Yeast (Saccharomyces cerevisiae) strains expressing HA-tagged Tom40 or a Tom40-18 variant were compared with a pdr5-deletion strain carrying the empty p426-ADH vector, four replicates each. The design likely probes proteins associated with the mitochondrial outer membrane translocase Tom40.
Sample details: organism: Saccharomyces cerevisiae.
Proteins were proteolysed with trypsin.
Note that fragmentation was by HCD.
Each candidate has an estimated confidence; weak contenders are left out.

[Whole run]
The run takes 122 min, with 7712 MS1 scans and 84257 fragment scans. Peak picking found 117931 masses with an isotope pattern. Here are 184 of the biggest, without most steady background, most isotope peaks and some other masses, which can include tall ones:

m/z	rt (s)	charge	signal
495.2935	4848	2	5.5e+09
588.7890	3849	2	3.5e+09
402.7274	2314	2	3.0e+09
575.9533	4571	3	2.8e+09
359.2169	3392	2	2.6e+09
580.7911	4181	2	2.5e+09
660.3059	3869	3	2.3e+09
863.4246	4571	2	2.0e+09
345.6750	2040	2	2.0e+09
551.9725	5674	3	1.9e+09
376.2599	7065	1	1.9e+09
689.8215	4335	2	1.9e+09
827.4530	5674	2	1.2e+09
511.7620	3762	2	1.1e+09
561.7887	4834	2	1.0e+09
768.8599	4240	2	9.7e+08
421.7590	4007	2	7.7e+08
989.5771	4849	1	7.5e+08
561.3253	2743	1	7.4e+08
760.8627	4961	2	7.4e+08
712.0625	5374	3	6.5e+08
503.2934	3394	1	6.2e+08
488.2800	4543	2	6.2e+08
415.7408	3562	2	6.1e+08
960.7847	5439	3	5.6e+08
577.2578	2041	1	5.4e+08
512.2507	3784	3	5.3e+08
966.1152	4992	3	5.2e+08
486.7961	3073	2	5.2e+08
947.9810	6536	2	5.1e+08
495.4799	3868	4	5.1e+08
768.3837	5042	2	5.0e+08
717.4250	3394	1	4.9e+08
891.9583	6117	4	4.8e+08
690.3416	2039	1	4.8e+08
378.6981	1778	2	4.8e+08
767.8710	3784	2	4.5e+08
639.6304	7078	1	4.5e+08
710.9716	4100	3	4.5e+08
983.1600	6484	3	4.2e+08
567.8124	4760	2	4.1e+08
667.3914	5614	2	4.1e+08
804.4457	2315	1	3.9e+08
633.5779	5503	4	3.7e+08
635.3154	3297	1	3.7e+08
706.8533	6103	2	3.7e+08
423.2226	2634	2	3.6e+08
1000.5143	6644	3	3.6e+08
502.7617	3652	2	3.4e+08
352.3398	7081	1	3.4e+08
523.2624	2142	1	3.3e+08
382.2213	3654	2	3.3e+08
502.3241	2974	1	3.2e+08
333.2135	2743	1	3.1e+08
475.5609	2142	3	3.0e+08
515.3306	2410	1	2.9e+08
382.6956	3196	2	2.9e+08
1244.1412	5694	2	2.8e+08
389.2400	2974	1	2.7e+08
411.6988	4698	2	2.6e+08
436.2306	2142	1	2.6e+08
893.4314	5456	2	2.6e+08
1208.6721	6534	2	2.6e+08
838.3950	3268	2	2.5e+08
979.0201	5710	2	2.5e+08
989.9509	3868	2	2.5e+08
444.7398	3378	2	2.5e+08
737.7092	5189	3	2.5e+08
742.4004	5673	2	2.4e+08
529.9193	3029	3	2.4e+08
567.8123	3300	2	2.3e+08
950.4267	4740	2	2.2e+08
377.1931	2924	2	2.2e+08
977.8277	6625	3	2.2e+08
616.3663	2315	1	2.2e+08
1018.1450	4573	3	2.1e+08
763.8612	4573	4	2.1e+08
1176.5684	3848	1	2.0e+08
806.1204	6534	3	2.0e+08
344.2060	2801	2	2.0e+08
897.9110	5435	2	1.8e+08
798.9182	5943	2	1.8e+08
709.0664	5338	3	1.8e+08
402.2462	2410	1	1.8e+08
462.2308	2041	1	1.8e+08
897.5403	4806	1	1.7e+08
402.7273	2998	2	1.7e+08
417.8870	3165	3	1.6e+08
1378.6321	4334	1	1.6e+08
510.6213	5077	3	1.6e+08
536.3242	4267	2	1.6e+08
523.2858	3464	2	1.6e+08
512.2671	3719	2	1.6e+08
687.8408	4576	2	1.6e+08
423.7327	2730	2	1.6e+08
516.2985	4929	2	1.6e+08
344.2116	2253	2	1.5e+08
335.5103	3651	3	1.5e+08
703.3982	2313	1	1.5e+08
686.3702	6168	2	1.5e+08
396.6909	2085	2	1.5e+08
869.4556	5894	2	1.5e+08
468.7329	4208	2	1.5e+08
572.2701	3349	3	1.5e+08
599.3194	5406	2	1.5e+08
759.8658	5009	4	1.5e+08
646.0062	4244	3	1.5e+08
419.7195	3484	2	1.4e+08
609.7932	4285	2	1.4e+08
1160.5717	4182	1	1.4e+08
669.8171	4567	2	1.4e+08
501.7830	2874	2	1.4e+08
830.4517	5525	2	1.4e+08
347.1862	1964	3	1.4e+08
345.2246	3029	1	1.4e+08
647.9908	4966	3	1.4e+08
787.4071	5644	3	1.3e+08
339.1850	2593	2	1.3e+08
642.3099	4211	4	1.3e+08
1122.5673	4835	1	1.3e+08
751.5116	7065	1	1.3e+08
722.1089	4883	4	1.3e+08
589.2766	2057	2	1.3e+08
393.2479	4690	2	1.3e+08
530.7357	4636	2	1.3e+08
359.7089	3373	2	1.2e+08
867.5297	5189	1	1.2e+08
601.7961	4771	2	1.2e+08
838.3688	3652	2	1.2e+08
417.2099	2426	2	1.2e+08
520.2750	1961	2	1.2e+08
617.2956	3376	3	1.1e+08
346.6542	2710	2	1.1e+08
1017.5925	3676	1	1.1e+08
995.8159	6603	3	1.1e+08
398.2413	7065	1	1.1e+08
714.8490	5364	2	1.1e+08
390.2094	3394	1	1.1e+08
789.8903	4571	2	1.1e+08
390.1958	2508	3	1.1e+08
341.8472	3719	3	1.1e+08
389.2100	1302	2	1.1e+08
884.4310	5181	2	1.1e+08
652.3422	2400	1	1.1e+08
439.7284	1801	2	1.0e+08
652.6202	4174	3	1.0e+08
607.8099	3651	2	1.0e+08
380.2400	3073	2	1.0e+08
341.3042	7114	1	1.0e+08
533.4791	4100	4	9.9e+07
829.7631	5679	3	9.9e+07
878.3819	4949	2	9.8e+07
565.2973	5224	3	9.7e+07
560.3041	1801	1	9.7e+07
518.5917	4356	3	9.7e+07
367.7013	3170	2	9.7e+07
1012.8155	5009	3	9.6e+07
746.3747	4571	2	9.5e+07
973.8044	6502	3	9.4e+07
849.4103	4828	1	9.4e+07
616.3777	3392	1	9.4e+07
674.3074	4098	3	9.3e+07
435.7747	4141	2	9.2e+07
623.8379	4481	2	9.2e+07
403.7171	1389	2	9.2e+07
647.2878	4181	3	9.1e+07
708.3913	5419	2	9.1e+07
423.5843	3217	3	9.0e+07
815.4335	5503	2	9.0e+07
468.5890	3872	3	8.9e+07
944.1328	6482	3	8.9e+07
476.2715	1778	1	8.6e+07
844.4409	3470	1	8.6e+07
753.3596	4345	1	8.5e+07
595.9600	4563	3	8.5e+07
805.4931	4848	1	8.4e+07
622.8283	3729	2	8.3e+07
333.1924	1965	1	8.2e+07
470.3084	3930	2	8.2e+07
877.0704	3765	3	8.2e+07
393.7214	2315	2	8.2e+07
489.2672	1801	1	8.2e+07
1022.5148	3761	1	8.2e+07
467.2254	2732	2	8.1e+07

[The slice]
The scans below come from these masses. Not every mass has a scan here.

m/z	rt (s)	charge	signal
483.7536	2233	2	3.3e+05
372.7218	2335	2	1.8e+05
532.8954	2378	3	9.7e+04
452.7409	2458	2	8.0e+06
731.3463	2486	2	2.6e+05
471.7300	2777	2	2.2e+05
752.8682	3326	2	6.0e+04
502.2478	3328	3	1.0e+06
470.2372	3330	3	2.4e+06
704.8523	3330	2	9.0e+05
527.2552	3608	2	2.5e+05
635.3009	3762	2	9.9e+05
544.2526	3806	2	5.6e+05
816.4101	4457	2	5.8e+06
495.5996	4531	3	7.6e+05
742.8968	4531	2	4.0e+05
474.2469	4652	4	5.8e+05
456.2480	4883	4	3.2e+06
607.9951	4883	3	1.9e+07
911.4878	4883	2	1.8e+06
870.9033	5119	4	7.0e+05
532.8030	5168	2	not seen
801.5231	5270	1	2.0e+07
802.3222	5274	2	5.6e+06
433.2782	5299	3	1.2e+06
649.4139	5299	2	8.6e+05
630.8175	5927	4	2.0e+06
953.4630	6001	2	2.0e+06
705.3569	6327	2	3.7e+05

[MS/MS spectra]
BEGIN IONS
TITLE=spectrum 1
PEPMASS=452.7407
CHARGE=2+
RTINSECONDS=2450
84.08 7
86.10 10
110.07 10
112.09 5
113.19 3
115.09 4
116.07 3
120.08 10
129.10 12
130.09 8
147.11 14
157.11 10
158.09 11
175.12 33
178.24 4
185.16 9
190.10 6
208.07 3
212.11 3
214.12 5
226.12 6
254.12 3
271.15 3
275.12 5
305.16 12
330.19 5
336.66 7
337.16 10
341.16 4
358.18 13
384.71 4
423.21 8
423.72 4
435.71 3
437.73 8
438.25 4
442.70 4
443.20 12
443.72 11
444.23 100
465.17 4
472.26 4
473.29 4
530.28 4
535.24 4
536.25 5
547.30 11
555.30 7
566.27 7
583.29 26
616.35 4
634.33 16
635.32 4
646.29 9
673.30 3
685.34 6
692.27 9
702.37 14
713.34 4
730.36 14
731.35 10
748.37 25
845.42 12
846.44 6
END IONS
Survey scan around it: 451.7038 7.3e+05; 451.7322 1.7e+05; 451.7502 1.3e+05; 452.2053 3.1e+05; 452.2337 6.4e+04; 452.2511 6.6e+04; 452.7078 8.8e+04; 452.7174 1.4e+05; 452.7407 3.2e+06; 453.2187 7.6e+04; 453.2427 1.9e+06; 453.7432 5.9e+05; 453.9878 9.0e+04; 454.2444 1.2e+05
Fragment assignments: [(175.12, "y1 +R"), (547.30, "y4 +PQF"), (634.33, "y5 +S"), (748.37, "y6 +N"), (271.15, "b2 +RN"), (358.18, "b3 +S"), (583.29, "b5 +PQ"), (730.36, "b6 +F"), (157.11, "y1-H2O"), (158.09, "y1-NH3"), (305.16, "y2-NH3"), (530.28, "y4-NH3"), (731.35, "y6-NH3"), (254.12, "b2-NH3"), (341.16, "b3-NH3"), (566.27, "b5-NH3"), (713.34, "b6-NH3"), (330.19, "a3"), (555.30, "a5"), (702.37, "a6"), (444.23, "p-NH3 2+"), (112.09, "imm. R-NH3"), (120.08, "imm. F")]
Top hit: RNSPQFR
Probability correct: 0.99

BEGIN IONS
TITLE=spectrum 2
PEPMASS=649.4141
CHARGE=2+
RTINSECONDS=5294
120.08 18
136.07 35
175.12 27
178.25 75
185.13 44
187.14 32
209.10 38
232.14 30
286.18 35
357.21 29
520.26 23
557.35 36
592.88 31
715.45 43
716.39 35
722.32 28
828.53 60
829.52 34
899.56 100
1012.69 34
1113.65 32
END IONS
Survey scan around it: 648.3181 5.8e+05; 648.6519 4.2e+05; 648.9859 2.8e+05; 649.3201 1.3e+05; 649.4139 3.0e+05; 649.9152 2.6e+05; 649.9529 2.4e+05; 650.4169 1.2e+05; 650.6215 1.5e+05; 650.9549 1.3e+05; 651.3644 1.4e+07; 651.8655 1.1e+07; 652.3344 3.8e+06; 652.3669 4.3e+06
Fragment assignments: [(175.12, "y1 +R"), (715.45, "y6"), (828.53, "y7 +L"), (899.56, "y8 +A"), (557.35, "y10 2+ +TI"), (592.88, "y11 2+ +A"), (185.13, "b2 +IA"), (286.18, "b3 +T"), (357.21, "int ATIA")]
Top hit: IATIALDIALKR
Probability correct: 0.99

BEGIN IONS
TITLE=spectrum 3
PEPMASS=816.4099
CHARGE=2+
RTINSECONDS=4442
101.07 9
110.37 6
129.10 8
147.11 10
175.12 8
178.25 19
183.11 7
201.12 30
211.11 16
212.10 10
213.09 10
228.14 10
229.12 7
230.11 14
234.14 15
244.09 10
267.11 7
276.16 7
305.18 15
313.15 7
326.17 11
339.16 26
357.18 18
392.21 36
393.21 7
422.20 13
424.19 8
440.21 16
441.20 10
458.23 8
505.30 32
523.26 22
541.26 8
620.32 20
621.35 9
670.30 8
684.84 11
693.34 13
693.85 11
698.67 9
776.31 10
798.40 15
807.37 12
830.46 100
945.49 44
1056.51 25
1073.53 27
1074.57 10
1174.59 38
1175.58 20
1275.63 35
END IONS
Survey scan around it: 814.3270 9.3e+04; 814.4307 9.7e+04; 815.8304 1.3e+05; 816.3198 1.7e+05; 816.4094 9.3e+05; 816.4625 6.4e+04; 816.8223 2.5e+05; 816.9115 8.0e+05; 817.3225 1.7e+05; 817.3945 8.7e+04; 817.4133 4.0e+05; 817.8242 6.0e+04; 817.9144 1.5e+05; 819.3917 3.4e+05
Fragment assignments: [(147.11, "y1 +K"), (234.14, "y2 +S"), (305.18, "y3 +A"), (392.21, "y4 +S"), (505.30, "y5 +I"), (620.32, "y6 +D"), (830.46, "y8 +PL"), (945.49, "y9 +D"), (1073.53, "y10 +Q"), (1174.59, "y11 +T"), (1275.63, "y12 +T"), (229.12, "b2 +EV"), (357.18, "b3 +Q"), (458.23, "b4 +T"), (129.10, "y1-H2O"), (1056.51, "y10-NH3"), (693.34, "y13-H2O 2+"), (693.85, "y13-NH3 2+"), (211.11, "b2-H2O"), (339.16, "b3-H2O"), (440.21, "b4-H2O"), (441.20, "b4-NH3"), (541.26, "b5-H2O"), (670.30, "b6-NH3"), (201.12, "a2"), (212.10, "int QT-H2O"), (213.09, "int DP"), (228.14, "int VQ"), (230.11, "int QT"), (326.17, "int DPL"), (101.07, "imm. Q")]
Top hit: EVQTTQDPLDISASK
Probability correct: 0.99

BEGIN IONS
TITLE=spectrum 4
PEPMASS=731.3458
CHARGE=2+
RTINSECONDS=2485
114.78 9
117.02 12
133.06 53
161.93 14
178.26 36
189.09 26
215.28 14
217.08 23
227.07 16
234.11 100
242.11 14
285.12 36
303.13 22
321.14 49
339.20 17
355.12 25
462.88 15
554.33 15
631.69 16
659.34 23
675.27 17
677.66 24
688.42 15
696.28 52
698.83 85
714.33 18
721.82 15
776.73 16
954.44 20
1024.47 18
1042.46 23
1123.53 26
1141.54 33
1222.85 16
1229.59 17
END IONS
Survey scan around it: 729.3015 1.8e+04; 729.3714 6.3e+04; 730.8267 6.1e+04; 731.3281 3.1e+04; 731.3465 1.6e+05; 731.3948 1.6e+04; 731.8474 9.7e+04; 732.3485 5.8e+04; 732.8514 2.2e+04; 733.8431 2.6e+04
Fragment assignments: [(133.06, "y1 +N"), (234.11, "y2 +T"), (321.14, "y3 +S"), (659.34, "y7"), (675.27, "b6"), (1042.46, "b10"), (1141.54, "b11 +V"), (303.13, "y3-H2O"), (227.07, "b2-H2O"), (355.12, "b3-H2O"), (1024.47, "b10-H2O"), (1123.53, "b11-H2O"), (217.08, "a2"), (189.09, "int ST"), (339.20, "int PAAV")]
Top hit: EDQTNSKPAAVSTN
Probability correct: 0.90

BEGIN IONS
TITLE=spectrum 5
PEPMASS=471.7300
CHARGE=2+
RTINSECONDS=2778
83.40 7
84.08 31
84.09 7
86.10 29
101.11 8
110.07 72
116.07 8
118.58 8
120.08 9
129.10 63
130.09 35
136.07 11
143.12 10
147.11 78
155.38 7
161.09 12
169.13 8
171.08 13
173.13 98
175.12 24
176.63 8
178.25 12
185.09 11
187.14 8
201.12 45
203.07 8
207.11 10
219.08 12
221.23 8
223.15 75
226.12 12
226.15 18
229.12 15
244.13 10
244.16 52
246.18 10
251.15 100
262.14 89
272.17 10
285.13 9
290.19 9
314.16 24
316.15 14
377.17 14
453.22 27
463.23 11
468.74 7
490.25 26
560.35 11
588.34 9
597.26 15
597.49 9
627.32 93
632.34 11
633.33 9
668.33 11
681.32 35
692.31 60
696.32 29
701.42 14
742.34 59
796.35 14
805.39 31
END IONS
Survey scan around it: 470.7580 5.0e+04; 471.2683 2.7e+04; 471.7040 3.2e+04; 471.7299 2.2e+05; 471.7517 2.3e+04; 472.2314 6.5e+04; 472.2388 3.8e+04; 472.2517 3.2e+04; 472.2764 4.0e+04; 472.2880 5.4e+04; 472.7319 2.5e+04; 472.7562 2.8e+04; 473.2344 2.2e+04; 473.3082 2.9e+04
Fragment assignments: [(147.11, "y1 +K"), (262.14, "y2 +D"), (377.17, "y3 +D"), (490.25, "y4 +L"), (692.31, "y6 +SD"), (805.39, "y7 +L"), (251.15, "b2 +HL"), (681.32, "b6"), (796.35, "b7 +D"), (129.10, "y1-H2O"), (130.09, "y1-NH3"), (223.15, "a2"), (173.13, "int LS-CO"), (201.12, "int LS"), (203.07, "int SD"), (229.12, "int DL"), (316.15, "int LSD"), (84.08, "imm. K-NH3"), (86.10, "imm. L/I"), (101.11, "imm. K"), (110.07, "imm. H")]
Top hit: HLSDLDDK
Probability correct: 0.99

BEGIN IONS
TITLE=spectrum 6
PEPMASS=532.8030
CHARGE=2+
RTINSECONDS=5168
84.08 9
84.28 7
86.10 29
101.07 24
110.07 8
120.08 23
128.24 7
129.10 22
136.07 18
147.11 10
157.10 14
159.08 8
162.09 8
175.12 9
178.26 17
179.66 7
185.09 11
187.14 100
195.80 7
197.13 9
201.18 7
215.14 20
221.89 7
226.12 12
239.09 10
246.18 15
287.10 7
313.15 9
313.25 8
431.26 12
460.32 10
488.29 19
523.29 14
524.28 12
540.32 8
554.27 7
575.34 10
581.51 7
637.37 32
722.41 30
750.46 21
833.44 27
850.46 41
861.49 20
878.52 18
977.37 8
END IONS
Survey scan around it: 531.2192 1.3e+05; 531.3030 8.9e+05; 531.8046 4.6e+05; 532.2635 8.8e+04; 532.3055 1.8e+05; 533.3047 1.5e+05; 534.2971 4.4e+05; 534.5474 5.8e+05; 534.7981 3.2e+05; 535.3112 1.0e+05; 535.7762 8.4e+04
Fragment assignments: [(147.11, "y1 +K"), (246.18, "y2 +V"), (460.32, "y4 +TL"), (575.34, "y5 +D"), (722.41, "y6 +F"), (850.46, "y7 +Q"), (215.14, "b2 +TI"), (129.10, "y1-H2O"), (833.44, "y7-NH3"), (197.13, "b2-H2O"), (187.14, "a2"), (84.08, "imm. K-NH3"), (86.10, "imm. L/I"), (101.07, "imm. Q"), (120.08, "imm. F")]
Top hit: TIQFDTLVK
Probability correct: 0.99

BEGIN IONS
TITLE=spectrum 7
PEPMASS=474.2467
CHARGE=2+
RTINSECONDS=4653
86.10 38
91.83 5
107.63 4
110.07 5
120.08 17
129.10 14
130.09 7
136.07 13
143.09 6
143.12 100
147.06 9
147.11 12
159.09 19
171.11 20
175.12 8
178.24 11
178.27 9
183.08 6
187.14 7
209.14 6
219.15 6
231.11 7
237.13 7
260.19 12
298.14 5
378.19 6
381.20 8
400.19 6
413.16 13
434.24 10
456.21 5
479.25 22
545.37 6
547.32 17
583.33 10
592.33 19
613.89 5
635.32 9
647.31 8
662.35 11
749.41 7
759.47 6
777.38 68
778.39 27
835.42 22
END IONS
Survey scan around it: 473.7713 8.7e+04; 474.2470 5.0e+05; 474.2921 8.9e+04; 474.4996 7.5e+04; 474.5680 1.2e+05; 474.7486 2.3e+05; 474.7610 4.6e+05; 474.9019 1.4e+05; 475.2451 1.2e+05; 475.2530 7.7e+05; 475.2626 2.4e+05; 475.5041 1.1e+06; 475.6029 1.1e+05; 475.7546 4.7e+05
Fragment assignments: [(147.11, "y1 +K"), (260.19, "y2 +L"), (434.24, "y3 +C[+71.0371]"), (547.32, "y4 +L"), (662.35, "y5 +D"), (777.38, "y6 +D"), (171.11, "b2 +GI"), (129.10, "y1-H2O"), (130.09, "y1-NH3"), (143.12, "a2"), (86.10, "imm. L/I")]
Top hit: GIDDLC[+71.0371]LK
Probability correct: 0.90

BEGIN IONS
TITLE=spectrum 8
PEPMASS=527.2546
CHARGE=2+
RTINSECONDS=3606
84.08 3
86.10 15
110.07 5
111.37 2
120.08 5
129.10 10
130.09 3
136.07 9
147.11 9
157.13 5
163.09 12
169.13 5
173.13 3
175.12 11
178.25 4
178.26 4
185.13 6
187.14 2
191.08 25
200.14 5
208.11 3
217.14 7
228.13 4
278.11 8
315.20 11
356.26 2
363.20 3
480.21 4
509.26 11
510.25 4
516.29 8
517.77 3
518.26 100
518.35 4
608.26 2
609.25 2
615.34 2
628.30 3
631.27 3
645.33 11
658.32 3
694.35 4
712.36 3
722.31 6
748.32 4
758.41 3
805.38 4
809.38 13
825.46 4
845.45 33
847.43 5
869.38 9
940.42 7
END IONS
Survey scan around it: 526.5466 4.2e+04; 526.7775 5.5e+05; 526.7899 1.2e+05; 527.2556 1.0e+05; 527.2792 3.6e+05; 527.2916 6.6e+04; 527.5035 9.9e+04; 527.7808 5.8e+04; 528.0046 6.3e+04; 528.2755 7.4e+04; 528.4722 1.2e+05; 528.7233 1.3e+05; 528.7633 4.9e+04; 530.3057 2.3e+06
Fragment assignments: [(147.11, "y1 +K"), (480.21, "y4 +AM[Oxidation]D"), (608.26, "y5 +Q"), (722.31, "y6 +N"), (869.38, "y7 +F"), (940.42, "y8 +A"), (185.13, "b2 +LA"), (645.33, "b6"), (129.10, "y1-H2O"), (130.09, "y1-NH3"), (658.32, "y6-CH4SO"), (805.38, "y7-CH4SO"), (628.30, "b6-NH3"), (157.13, "a2"), (84.08, "imm. K-NH3"), (86.10, "imm. L/I"), (120.08, "imm. F")]
Top hit: LAFNQAM[Oxidation]DK
Probability correct: 0.99

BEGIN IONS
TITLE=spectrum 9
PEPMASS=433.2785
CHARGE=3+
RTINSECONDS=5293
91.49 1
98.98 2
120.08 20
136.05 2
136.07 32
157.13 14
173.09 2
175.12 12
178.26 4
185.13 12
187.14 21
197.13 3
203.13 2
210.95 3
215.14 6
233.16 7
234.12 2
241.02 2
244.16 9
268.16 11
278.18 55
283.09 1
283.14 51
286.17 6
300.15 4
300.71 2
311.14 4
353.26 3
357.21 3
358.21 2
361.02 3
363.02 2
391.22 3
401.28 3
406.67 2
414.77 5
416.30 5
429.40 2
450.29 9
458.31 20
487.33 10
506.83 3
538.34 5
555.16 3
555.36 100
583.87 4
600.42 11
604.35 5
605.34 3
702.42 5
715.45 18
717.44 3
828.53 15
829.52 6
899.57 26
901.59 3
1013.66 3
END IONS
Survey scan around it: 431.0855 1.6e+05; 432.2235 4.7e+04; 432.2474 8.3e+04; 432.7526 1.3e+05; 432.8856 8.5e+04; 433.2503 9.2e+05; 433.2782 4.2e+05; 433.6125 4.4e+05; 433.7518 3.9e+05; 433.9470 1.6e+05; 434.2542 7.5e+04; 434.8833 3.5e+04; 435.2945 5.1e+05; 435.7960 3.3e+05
The same neutral mass as scan 2, in a different charge state and at about the same time. Recurring here: that scan's b2, b3, y1, y6, y7 and y8.
Fragment assignments: [(175.12, "y1 +R"), (416.30, "y3 +LK"), (487.33, "y4 +A"), (600.42, "y5 +I"), (300.71, "y5 2+"), (715.45, "y6 +D"), (828.53, "y7 +L"), (414.77, "y7 2+"), (899.57, "y8 +A"), (450.29, "y8 2+"), (506.83, "y9 2+ +I"), (185.13, "b2 +IA"), (286.17, "b3 +T"), (583.87, "y11-H2O 2+"), (268.16, "b3-H2O"), (157.13, "a2"), (300.15, "int ALD"), (357.21, "int ATIA")]
Top hit: IATIALDIALKR
Probability correct: 0.99

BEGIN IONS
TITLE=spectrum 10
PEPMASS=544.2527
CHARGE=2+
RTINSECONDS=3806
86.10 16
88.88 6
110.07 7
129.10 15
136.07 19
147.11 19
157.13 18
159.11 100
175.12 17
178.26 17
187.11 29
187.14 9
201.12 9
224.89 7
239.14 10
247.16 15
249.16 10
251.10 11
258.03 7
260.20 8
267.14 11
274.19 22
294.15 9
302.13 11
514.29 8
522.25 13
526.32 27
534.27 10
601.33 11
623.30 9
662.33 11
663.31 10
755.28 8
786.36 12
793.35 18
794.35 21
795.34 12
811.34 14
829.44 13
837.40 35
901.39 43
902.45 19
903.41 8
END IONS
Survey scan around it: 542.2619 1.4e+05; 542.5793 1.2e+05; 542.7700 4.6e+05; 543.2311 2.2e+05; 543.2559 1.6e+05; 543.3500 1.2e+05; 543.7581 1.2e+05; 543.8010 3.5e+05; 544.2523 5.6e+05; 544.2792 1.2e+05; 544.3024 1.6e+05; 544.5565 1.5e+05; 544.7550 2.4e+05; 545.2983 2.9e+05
Fragment assignments: [(147.11, "y1 +K"), (294.15, "y2 +M[Oxidation]"), (522.25, "y4 +DI"), (623.30, "y5 +T"), (786.36, "y6 +Y"), (901.39, "y7 +D"), (187.11, "b2 +SV"), (302.13, "b3 +D"), (794.35, "b7"), (129.10, "y1-H2O"), (159.11, "a2"), (86.10, "imm. L/I"), (136.07, "imm. Y")]
Top hit: SVDYTDIM[Oxidation]K
Probability correct: 0.99

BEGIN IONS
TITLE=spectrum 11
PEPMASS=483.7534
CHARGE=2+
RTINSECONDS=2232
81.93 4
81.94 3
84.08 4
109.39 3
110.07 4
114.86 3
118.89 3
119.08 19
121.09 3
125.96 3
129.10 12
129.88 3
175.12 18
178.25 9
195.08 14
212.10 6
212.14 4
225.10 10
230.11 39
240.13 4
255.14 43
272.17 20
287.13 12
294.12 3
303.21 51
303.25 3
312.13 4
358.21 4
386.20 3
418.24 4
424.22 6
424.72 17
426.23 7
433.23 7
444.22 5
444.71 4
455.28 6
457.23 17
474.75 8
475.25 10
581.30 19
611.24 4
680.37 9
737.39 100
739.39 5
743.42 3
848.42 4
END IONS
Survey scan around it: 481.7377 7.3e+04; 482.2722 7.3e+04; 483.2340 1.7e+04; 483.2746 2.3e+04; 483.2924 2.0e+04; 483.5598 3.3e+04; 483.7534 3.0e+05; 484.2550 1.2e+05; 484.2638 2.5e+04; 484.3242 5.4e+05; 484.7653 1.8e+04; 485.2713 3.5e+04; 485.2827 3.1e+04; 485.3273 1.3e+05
Fragment assignments: [(175.12, "y1 +R"), (303.21, "y2 +K"), (418.24, "y3 +D"), (581.30, "y4 +Y"), (680.37, "y5 +V"), (737.39, "y6 +G"), (433.23, "y7 2+ +Q"), (230.11, "b2 +TQ"), (287.13, "b3 +G"), (386.20, "b4 +V"), (848.42, "y7-NH3"), (424.22, "y7-H2O 2+"), (424.72, "y7-NH3 2+"), (212.10, "b2-H2O"), (358.21, "a4"), (474.75, "p-H2O 2+"), (84.08, "imm. K-NH3")]
Top hit: TQGVYDKR
Probability correct: 0.99

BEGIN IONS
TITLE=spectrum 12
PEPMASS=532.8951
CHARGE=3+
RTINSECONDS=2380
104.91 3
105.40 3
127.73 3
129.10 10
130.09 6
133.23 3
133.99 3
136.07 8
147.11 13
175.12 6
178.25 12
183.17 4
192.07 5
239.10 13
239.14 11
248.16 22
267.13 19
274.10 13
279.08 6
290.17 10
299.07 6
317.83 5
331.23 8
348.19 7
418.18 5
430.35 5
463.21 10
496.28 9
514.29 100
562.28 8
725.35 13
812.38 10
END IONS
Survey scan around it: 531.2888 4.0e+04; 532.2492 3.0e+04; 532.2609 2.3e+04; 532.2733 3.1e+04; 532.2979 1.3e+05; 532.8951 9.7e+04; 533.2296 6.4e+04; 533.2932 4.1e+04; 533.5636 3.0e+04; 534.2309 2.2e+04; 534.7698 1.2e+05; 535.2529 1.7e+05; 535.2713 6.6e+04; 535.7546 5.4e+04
Fragment assignments: [(147.11, "y1 +K"), (348.19, "y3 +SN"), (463.21, "y4 +D"), (562.28, "y5 +V"), (725.35, "y6 +Y"), (812.38, "y7 +S"), (129.10, "y1-H2O"), (130.09, "y1-NH3"), (136.07, "imm. Y")]
Top hit: AHSC[+71.0371]NNSSYVDSNK
Probability correct: 0.90

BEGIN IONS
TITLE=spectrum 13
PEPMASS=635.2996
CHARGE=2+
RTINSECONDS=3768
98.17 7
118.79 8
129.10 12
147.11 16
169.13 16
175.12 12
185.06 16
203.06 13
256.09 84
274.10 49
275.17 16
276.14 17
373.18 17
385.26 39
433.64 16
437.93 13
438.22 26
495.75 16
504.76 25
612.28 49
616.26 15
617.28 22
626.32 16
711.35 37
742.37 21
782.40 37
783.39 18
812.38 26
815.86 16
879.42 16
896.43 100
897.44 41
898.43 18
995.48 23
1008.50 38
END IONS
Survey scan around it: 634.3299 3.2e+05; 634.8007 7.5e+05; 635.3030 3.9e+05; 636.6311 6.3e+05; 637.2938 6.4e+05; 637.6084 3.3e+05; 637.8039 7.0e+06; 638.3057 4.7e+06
Fragment assignments: no ion series assigned
Top hit: no peptide assigned

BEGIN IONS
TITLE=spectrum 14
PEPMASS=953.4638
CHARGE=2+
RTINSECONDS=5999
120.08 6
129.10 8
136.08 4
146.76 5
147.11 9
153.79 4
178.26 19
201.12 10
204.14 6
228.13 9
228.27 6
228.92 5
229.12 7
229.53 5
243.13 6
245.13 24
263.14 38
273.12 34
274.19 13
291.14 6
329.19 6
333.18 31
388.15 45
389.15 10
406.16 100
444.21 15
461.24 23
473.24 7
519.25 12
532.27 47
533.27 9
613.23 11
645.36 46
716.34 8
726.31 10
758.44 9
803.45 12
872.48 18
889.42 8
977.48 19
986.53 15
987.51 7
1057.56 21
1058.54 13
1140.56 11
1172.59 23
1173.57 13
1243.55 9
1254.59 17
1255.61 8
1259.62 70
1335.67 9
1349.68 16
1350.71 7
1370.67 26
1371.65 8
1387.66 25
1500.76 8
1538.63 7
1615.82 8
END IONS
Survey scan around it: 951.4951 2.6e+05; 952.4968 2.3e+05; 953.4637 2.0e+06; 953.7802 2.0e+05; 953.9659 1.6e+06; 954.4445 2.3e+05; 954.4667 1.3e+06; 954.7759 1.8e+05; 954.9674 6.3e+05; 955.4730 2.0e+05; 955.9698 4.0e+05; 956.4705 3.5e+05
Fragment assignments: [(147.11, "y1 +K"), (333.18, "y3 +GE"), (461.24, "y4 +Q"), (532.27, "y5 +A"), (645.36, "y6 +L"), (758.44, "y7 +I"), (872.48, "y8 +N"), (986.53, "y9 +N"), (1057.56, "y10 +A"), (1172.59, "y11 +D"), (1259.62, "y12 +S"), (1387.66, "y13 +Q"), (1500.76, "y14 +L"), (1615.82, "y15 +D"), (291.14, "b2 +[Acetyl]-TF"), (406.16, "b3 +D"), (519.25, "b4 +L"), (129.10, "y1-H2O"), (444.21, "y4-NH3"), (1370.67, "y13-NH3"), (273.12, "b2-H2O"), (388.15, "b3-H2O"), (1243.55, "b11-H2O"), (263.14, "a2"), (228.13, "int NI"), (229.12, "int DL"), (120.08, "imm. F")]
Top hit: [Acetyl]-TFDLQSDANNILAQGEK
Probability correct: 0.80

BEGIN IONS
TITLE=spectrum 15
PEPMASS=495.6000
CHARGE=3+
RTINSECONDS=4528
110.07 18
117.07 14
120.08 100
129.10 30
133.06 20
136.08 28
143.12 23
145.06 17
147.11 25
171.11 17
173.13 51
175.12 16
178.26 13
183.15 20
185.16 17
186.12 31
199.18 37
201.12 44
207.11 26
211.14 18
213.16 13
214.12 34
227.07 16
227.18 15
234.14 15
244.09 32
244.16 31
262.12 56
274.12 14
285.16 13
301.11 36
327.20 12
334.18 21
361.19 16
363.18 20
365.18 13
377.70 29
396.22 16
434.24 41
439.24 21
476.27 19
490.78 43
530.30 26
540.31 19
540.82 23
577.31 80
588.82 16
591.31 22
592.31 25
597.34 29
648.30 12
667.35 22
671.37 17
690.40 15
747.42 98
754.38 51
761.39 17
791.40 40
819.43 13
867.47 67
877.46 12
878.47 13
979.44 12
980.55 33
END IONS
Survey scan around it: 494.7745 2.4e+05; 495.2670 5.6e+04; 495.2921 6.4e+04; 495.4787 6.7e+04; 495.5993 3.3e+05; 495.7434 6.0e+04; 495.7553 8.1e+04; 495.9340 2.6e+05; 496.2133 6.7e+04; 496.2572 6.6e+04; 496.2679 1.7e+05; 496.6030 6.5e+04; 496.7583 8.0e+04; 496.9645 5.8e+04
Fragment assignments: [(147.11, "y1 +K"), (244.16, "y2 +P"), (530.30, "y5 +ANT"), (667.35, "y6 +H"), (334.18, "y6 2+"), (754.38, "y7 +S"), (377.70, "y7 2+"), (867.47, "y8 +L"), (434.24, "y8 2+"), (980.55, "y9 +I"), (490.78, "y9 2+"), (540.31, "y10 2+ +V"), (597.34, "y11 2+ +N"), (145.06, "b2 +GS"), (129.10, "y1-H2O"), (327.20, "y3-H2O"), (588.82, "y11-NH3 2+"), (274.12, "b3-H2O"), (117.07, "a2"), (361.19, "int FNV"), (110.07, "imm. H"), (120.08, "imm. F"), (540.82, "y10 2+ 13C")]
Top hit: GSFNVILSHANTPK
Probability correct: 0.99

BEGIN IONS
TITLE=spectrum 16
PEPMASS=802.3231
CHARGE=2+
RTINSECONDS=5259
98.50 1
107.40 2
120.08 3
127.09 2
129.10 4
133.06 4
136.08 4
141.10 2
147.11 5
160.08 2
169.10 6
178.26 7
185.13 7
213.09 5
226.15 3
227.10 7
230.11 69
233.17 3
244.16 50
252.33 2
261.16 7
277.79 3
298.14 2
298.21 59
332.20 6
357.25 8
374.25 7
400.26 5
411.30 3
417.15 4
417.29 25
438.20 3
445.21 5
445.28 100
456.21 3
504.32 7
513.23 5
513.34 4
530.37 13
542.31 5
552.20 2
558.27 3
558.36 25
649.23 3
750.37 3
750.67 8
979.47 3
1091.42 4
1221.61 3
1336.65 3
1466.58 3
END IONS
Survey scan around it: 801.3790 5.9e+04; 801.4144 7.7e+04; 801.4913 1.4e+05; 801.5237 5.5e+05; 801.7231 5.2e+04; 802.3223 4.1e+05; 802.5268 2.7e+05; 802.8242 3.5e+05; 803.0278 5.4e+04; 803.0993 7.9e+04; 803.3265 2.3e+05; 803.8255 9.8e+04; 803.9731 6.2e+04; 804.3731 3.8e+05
Fragment assignments: [(133.06, "y1 +N"), (230.11, "y2 +P"), (456.21, "y4 +PE"), (513.23, "y5 +G"), (417.15, "b4"), (1091.42, "b9"), (213.09, "y2-NH3"), (438.20, "y4-H2O"), (649.23, "b6-H2O"), (120.08, "imm. F"), (136.08, "imm. Y")]
Top hit: DGPM[Oxidation]SYYNFGPEPN
Probability correct: 0.80

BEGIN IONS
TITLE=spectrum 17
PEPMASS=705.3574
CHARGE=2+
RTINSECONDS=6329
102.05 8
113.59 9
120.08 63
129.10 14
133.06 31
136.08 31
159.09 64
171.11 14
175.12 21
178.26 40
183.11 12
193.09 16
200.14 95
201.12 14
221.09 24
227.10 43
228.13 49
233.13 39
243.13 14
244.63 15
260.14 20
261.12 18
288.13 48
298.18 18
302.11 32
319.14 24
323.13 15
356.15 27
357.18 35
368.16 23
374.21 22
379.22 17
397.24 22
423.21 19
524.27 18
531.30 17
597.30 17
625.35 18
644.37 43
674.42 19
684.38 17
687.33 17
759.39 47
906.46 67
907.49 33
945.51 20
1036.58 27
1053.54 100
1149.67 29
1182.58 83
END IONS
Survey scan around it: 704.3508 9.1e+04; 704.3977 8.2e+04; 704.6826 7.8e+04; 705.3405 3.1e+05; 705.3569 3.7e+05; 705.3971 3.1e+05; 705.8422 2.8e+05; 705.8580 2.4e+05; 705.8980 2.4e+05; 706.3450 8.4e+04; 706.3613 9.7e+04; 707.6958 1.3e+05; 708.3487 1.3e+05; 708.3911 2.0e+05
Fragment assignments: [(175.12, "y1 +R"), (531.30, "y4 +ENI"), (644.37, "y5 +I"), (759.39, "y6 +D"), (906.46, "y7 +F"), (1053.54, "y8 +F"), (1182.58, "y9 +E"), (228.13, "b2 +NL"), (357.18, "b3 +E"), (200.14, "a2"), (102.05, "imm. E"), (120.08, "imm. F")]
Top hit: NLEFFDIENIR
Probability correct: 0.99

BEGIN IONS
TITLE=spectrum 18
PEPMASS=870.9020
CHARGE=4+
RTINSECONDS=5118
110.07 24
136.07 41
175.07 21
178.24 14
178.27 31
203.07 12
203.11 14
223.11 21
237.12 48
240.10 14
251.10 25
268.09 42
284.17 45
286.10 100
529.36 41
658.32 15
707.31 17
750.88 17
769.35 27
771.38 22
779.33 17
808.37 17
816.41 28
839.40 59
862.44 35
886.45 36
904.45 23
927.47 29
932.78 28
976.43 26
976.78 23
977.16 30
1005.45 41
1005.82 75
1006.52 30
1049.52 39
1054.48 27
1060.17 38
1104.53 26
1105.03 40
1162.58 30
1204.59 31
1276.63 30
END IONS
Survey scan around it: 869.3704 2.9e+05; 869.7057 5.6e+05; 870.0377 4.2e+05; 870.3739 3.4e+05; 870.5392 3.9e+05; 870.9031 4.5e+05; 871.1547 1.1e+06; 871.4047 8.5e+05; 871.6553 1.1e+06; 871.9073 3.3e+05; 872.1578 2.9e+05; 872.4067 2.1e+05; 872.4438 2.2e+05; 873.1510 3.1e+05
Fragment assignments: [(284.17, "y2 +HK"), (886.45, "y7"), (1049.52, "y8 +Y"), (1162.58, "y9 +L"), (1276.63, "y10 +N"), (750.88, "y12 2+ +SH"), (1104.53, "y18 2+"), (1204.59, "y20 2+ +SL"), (932.78, "y24 3+"), (203.07, "b2 +DS"), (286.10, "b3-H2O"), (175.07, "a2"), (110.07, "imm. H"), (136.07, "imm. Y"), (1105.03, "y18 2+ 13C")]
Top hit: DSTYSMSSTLSLTKADYESHNLYTC[+71.0371]EVVHK
Probability correct: 0.90

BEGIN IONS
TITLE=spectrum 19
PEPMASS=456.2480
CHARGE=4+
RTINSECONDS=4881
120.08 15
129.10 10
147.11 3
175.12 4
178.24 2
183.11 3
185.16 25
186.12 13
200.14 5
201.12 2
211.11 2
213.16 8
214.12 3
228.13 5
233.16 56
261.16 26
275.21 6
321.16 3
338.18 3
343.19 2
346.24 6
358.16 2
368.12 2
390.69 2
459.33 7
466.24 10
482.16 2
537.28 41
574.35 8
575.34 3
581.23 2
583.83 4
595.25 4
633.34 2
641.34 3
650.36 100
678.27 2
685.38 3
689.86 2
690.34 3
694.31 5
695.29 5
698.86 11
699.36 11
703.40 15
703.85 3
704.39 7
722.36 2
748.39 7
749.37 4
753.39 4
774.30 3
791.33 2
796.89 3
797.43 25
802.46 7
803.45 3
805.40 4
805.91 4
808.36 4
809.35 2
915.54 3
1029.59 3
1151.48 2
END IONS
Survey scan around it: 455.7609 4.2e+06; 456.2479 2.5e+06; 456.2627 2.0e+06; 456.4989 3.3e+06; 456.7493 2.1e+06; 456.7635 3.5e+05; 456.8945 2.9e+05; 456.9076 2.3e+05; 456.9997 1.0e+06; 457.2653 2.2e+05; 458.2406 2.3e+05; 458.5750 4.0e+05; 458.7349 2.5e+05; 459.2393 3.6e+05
Fragment assignments: [(147.11, "y1 +K"), (275.21, "y2 +K"), (346.24, "y3 +A"), (459.33, "y4 +L"), (574.35, "y5 +D"), (703.40, "y6 +E"), (802.46, "y7 +V"), (915.54, "y8 +L"), (1029.59, "y9 +N"), (583.83, "y10 2+ +H"), (641.34, "y11 2+ +D"), (698.86, "y12 2+ +D"), (466.24, "y12 3+"), (748.39, "y13 2+ +V"), (805.40, "y14 2+ +N"), (537.28, "y14 3+"), (213.16, "b2 +VL"), (129.10, "y1-H2O"), (685.38, "y6-H2O"), (343.19, "y6-H2O 2+"), (689.86, "y12-H2O 2+"), (690.34, "y12-NH3 2+"), (796.89, "y14-NH3 2+"), (185.16, "a2"), (358.16, "int EDL"), (368.12, "int DDH"), (482.16, "int DDHN"), (699.36, "y12 2+ 13C"), (805.91, "y14 2+ 13C")]
Top hit: VLNVDDHNLVEDLAKK
Probability correct: 0.99

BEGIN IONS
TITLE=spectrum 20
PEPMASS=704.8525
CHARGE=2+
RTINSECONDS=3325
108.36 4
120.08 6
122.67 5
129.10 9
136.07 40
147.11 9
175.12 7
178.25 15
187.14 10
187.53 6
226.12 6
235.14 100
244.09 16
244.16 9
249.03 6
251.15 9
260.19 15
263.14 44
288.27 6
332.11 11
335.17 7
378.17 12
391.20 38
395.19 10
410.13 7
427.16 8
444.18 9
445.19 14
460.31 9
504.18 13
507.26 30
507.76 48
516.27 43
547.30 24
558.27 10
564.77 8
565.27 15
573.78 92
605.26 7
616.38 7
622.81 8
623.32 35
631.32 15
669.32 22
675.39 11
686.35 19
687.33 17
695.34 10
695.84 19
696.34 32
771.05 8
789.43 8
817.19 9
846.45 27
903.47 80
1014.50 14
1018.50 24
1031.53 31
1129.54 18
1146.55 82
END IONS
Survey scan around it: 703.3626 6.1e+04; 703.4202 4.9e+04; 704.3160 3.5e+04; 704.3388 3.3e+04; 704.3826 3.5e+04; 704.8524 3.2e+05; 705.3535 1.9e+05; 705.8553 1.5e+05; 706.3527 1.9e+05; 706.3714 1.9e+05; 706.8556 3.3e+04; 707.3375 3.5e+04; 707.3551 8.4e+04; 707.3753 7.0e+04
Fragment assignments: [(147.11, "y1 +K"), (260.19, "y2 +L"), (1031.53, "y8"), (516.27, "y8 2+"), (1146.55, "y9 +D"), (573.78, "y9 2+"), (623.32, "y10 2+ +V"), (263.14, "b2 +YV"), (378.17, "b3 +D"), (129.10, "y1-H2O"), (1014.50, "y8-NH3"), (507.26, "y8-H2O 2+"), (507.76, "y8-NH3 2+"), (1129.54, "y9-NH3"), (564.77, "y9-H2O 2+"), (565.27, "y9-NH3 2+"), (235.14, "a2"), (695.84, "p-H2O 2+"), (696.34, "p-NH3 2+"), (136.07, "imm. Y")]
Top hit: YVDNNRSNWLK
Probability correct: 0.95

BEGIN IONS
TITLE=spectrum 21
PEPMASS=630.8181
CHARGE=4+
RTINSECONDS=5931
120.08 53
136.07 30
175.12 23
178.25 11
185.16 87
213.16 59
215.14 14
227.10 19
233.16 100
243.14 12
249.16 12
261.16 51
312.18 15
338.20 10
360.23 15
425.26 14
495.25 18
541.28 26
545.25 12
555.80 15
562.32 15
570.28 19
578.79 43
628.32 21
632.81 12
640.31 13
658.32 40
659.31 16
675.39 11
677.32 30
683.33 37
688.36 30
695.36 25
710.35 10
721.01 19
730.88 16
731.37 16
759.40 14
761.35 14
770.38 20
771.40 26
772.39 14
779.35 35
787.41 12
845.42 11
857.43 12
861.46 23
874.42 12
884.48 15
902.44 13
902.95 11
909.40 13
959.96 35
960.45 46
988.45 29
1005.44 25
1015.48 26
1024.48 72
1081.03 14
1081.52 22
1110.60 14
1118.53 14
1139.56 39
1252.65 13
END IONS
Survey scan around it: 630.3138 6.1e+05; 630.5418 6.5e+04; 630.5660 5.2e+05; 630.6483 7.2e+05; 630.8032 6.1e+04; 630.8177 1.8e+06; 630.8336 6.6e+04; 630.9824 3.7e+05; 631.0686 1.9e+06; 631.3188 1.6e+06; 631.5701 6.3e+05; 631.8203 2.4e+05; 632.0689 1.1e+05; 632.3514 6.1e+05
Fragment assignments: [(175.12, "y1 +R"), (312.18, "y2 +H"), (425.26, "y3 +I"), (562.32, "y4 +H"), (338.20, "y5 2+ +L"), (861.46, "y7 +GE"), (1139.56, "y9 +YD"), (570.28, "y9 2+"), (1252.65, "y10 +I"), (695.36, "y11 2+ +H"), (730.88, "y12 2+ +A"), (787.41, "y13 2+ +L"), (902.44, "y15 2+ +DD"), (959.96, "y16 2+ +D"), (640.31, "y16 3+"), (1024.48, "y17 2+ +E"), (683.33, "y17 3+"), (1081.03, "y18 2+ +L"), (721.01, "y18 3+"), (213.16, "b2 +VL"), (360.23, "b3 +F"), (1015.48, "y17-H2O 2+"), (185.16, "a2"), (215.14, "int LE-CO"), (233.16, "int LF-CO"), (243.14, "int LE"), (261.16, "int LF"), (120.08, "imm. F"), (136.07, "imm. Y"), (960.45, "y16 2+ 13C"), (1081.52, "y18 2+ 13C")]
Top hit: VLFLEDDDLAHIYDGELHIHR
Probability correct: 0.99

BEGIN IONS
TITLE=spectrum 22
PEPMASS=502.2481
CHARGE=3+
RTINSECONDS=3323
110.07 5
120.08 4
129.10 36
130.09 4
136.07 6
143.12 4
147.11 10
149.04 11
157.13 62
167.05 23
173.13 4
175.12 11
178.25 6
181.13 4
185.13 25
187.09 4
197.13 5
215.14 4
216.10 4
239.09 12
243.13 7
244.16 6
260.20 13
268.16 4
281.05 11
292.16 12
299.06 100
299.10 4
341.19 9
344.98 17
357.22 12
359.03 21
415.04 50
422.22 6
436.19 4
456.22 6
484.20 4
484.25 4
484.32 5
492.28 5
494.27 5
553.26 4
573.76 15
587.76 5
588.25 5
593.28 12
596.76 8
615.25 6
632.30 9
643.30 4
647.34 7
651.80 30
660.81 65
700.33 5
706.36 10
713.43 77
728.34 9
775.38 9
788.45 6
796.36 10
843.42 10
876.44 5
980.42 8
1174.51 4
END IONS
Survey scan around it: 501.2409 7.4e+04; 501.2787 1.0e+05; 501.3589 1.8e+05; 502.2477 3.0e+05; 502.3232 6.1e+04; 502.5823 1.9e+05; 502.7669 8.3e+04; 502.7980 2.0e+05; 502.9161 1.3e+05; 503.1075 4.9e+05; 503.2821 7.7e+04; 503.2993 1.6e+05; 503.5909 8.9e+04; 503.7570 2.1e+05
Fragment assignments: [(147.11, "y1 +K"), (341.19, "y3 +GH"), (456.22, "y4 +D"), (593.28, "y5 +H"), (706.36, "y6 +I"), (843.42, "y7 +H"), (422.22, "y7 2+"), (553.26, "y9 2+ +FD"), (632.30, "y11 2+ +GT"), (660.81, "y12 2+ +G"), (185.13, "b2 +AL"), (129.10, "y1-H2O"), (130.09, "y1-NH3"), (651.80, "y12-H2O 2+"), (157.13, "a2"), (216.10, "int GGT"), (110.07, "imm. H"), (120.08, "imm. F")]
Top hit: ALGGTFDHIHDGHK
Probability correct: 0.99

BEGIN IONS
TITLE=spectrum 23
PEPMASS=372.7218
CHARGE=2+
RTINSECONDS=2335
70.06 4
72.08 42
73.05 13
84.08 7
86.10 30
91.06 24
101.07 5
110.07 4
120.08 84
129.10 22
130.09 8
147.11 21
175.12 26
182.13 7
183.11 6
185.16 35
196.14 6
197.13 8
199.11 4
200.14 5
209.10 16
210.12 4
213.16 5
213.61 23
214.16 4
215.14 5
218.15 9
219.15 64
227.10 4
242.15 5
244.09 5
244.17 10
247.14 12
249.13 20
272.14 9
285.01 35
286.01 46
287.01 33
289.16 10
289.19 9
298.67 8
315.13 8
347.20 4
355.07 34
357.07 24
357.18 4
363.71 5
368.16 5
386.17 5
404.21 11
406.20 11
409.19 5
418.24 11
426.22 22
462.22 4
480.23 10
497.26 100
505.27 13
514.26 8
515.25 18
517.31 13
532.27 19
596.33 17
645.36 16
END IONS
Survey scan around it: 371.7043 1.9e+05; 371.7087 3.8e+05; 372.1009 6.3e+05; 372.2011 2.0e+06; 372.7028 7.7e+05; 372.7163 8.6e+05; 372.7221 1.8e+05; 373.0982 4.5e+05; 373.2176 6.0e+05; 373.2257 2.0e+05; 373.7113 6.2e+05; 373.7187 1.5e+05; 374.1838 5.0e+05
Fragment assignments: [(175.12, "y1 +R"), (347.20, "y3 +TA"), (418.24, "y4 +A"), (517.31, "y5 +V"), (210.12, "b2-H2O"), (101.07, "a1"), (200.14, "a2"), (363.71, "p-H2O 2+"), (72.08, "imm. V")]
Top hit: QVVATAR
Probability correct: 0.90

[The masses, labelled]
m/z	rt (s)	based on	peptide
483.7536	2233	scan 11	TQGVYDKR
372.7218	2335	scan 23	QVVATAR
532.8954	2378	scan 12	AHSC[+71.0371]NNSSYVDSNK
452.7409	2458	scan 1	RNSPQFR
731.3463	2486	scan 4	EDQTNSKPAAVSTN
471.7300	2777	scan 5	HLSDLDDK
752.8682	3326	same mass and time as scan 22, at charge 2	ALGGTFDHIHDGHK
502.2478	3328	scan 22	ALGGTFDHIHDGHK
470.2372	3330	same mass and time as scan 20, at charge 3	YVDNNRSNWLK
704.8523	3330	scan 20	YVDNNRSNWLK
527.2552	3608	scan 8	LAFNQAM[Oxidation]DK
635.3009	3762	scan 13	no label
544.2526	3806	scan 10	SVDYTDIM[Oxidation]K
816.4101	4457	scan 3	EVQTTQDPLDISASK
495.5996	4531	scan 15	GSFNVILSHANTPK
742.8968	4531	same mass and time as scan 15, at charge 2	GSFNVILSHANTPK
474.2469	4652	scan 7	GIDDLC[+71.0371]LK
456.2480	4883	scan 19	VLNVDDHNLVEDLAKK
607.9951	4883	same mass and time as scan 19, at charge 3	VLNVDDHNLVEDLAKK
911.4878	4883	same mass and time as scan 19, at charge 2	VLNVDDHNLVEDLAKK
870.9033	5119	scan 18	DSTYSMSSTLSLTKADYESHNLYTC[+71.0371]EVVHK
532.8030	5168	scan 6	TIQFDTLVK
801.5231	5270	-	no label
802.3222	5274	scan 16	DGPM[Oxidation]SYYNFGPEPN (uncertain)
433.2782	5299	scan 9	IATIALDIALKR
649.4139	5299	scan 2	IATIALDIALKR
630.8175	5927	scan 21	VLFLEDDDLAHIYDGELHIHR
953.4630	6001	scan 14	[Acetyl]-TFDLQSDANNILAQGEK (uncertain)
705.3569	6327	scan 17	NLEFFDIENIR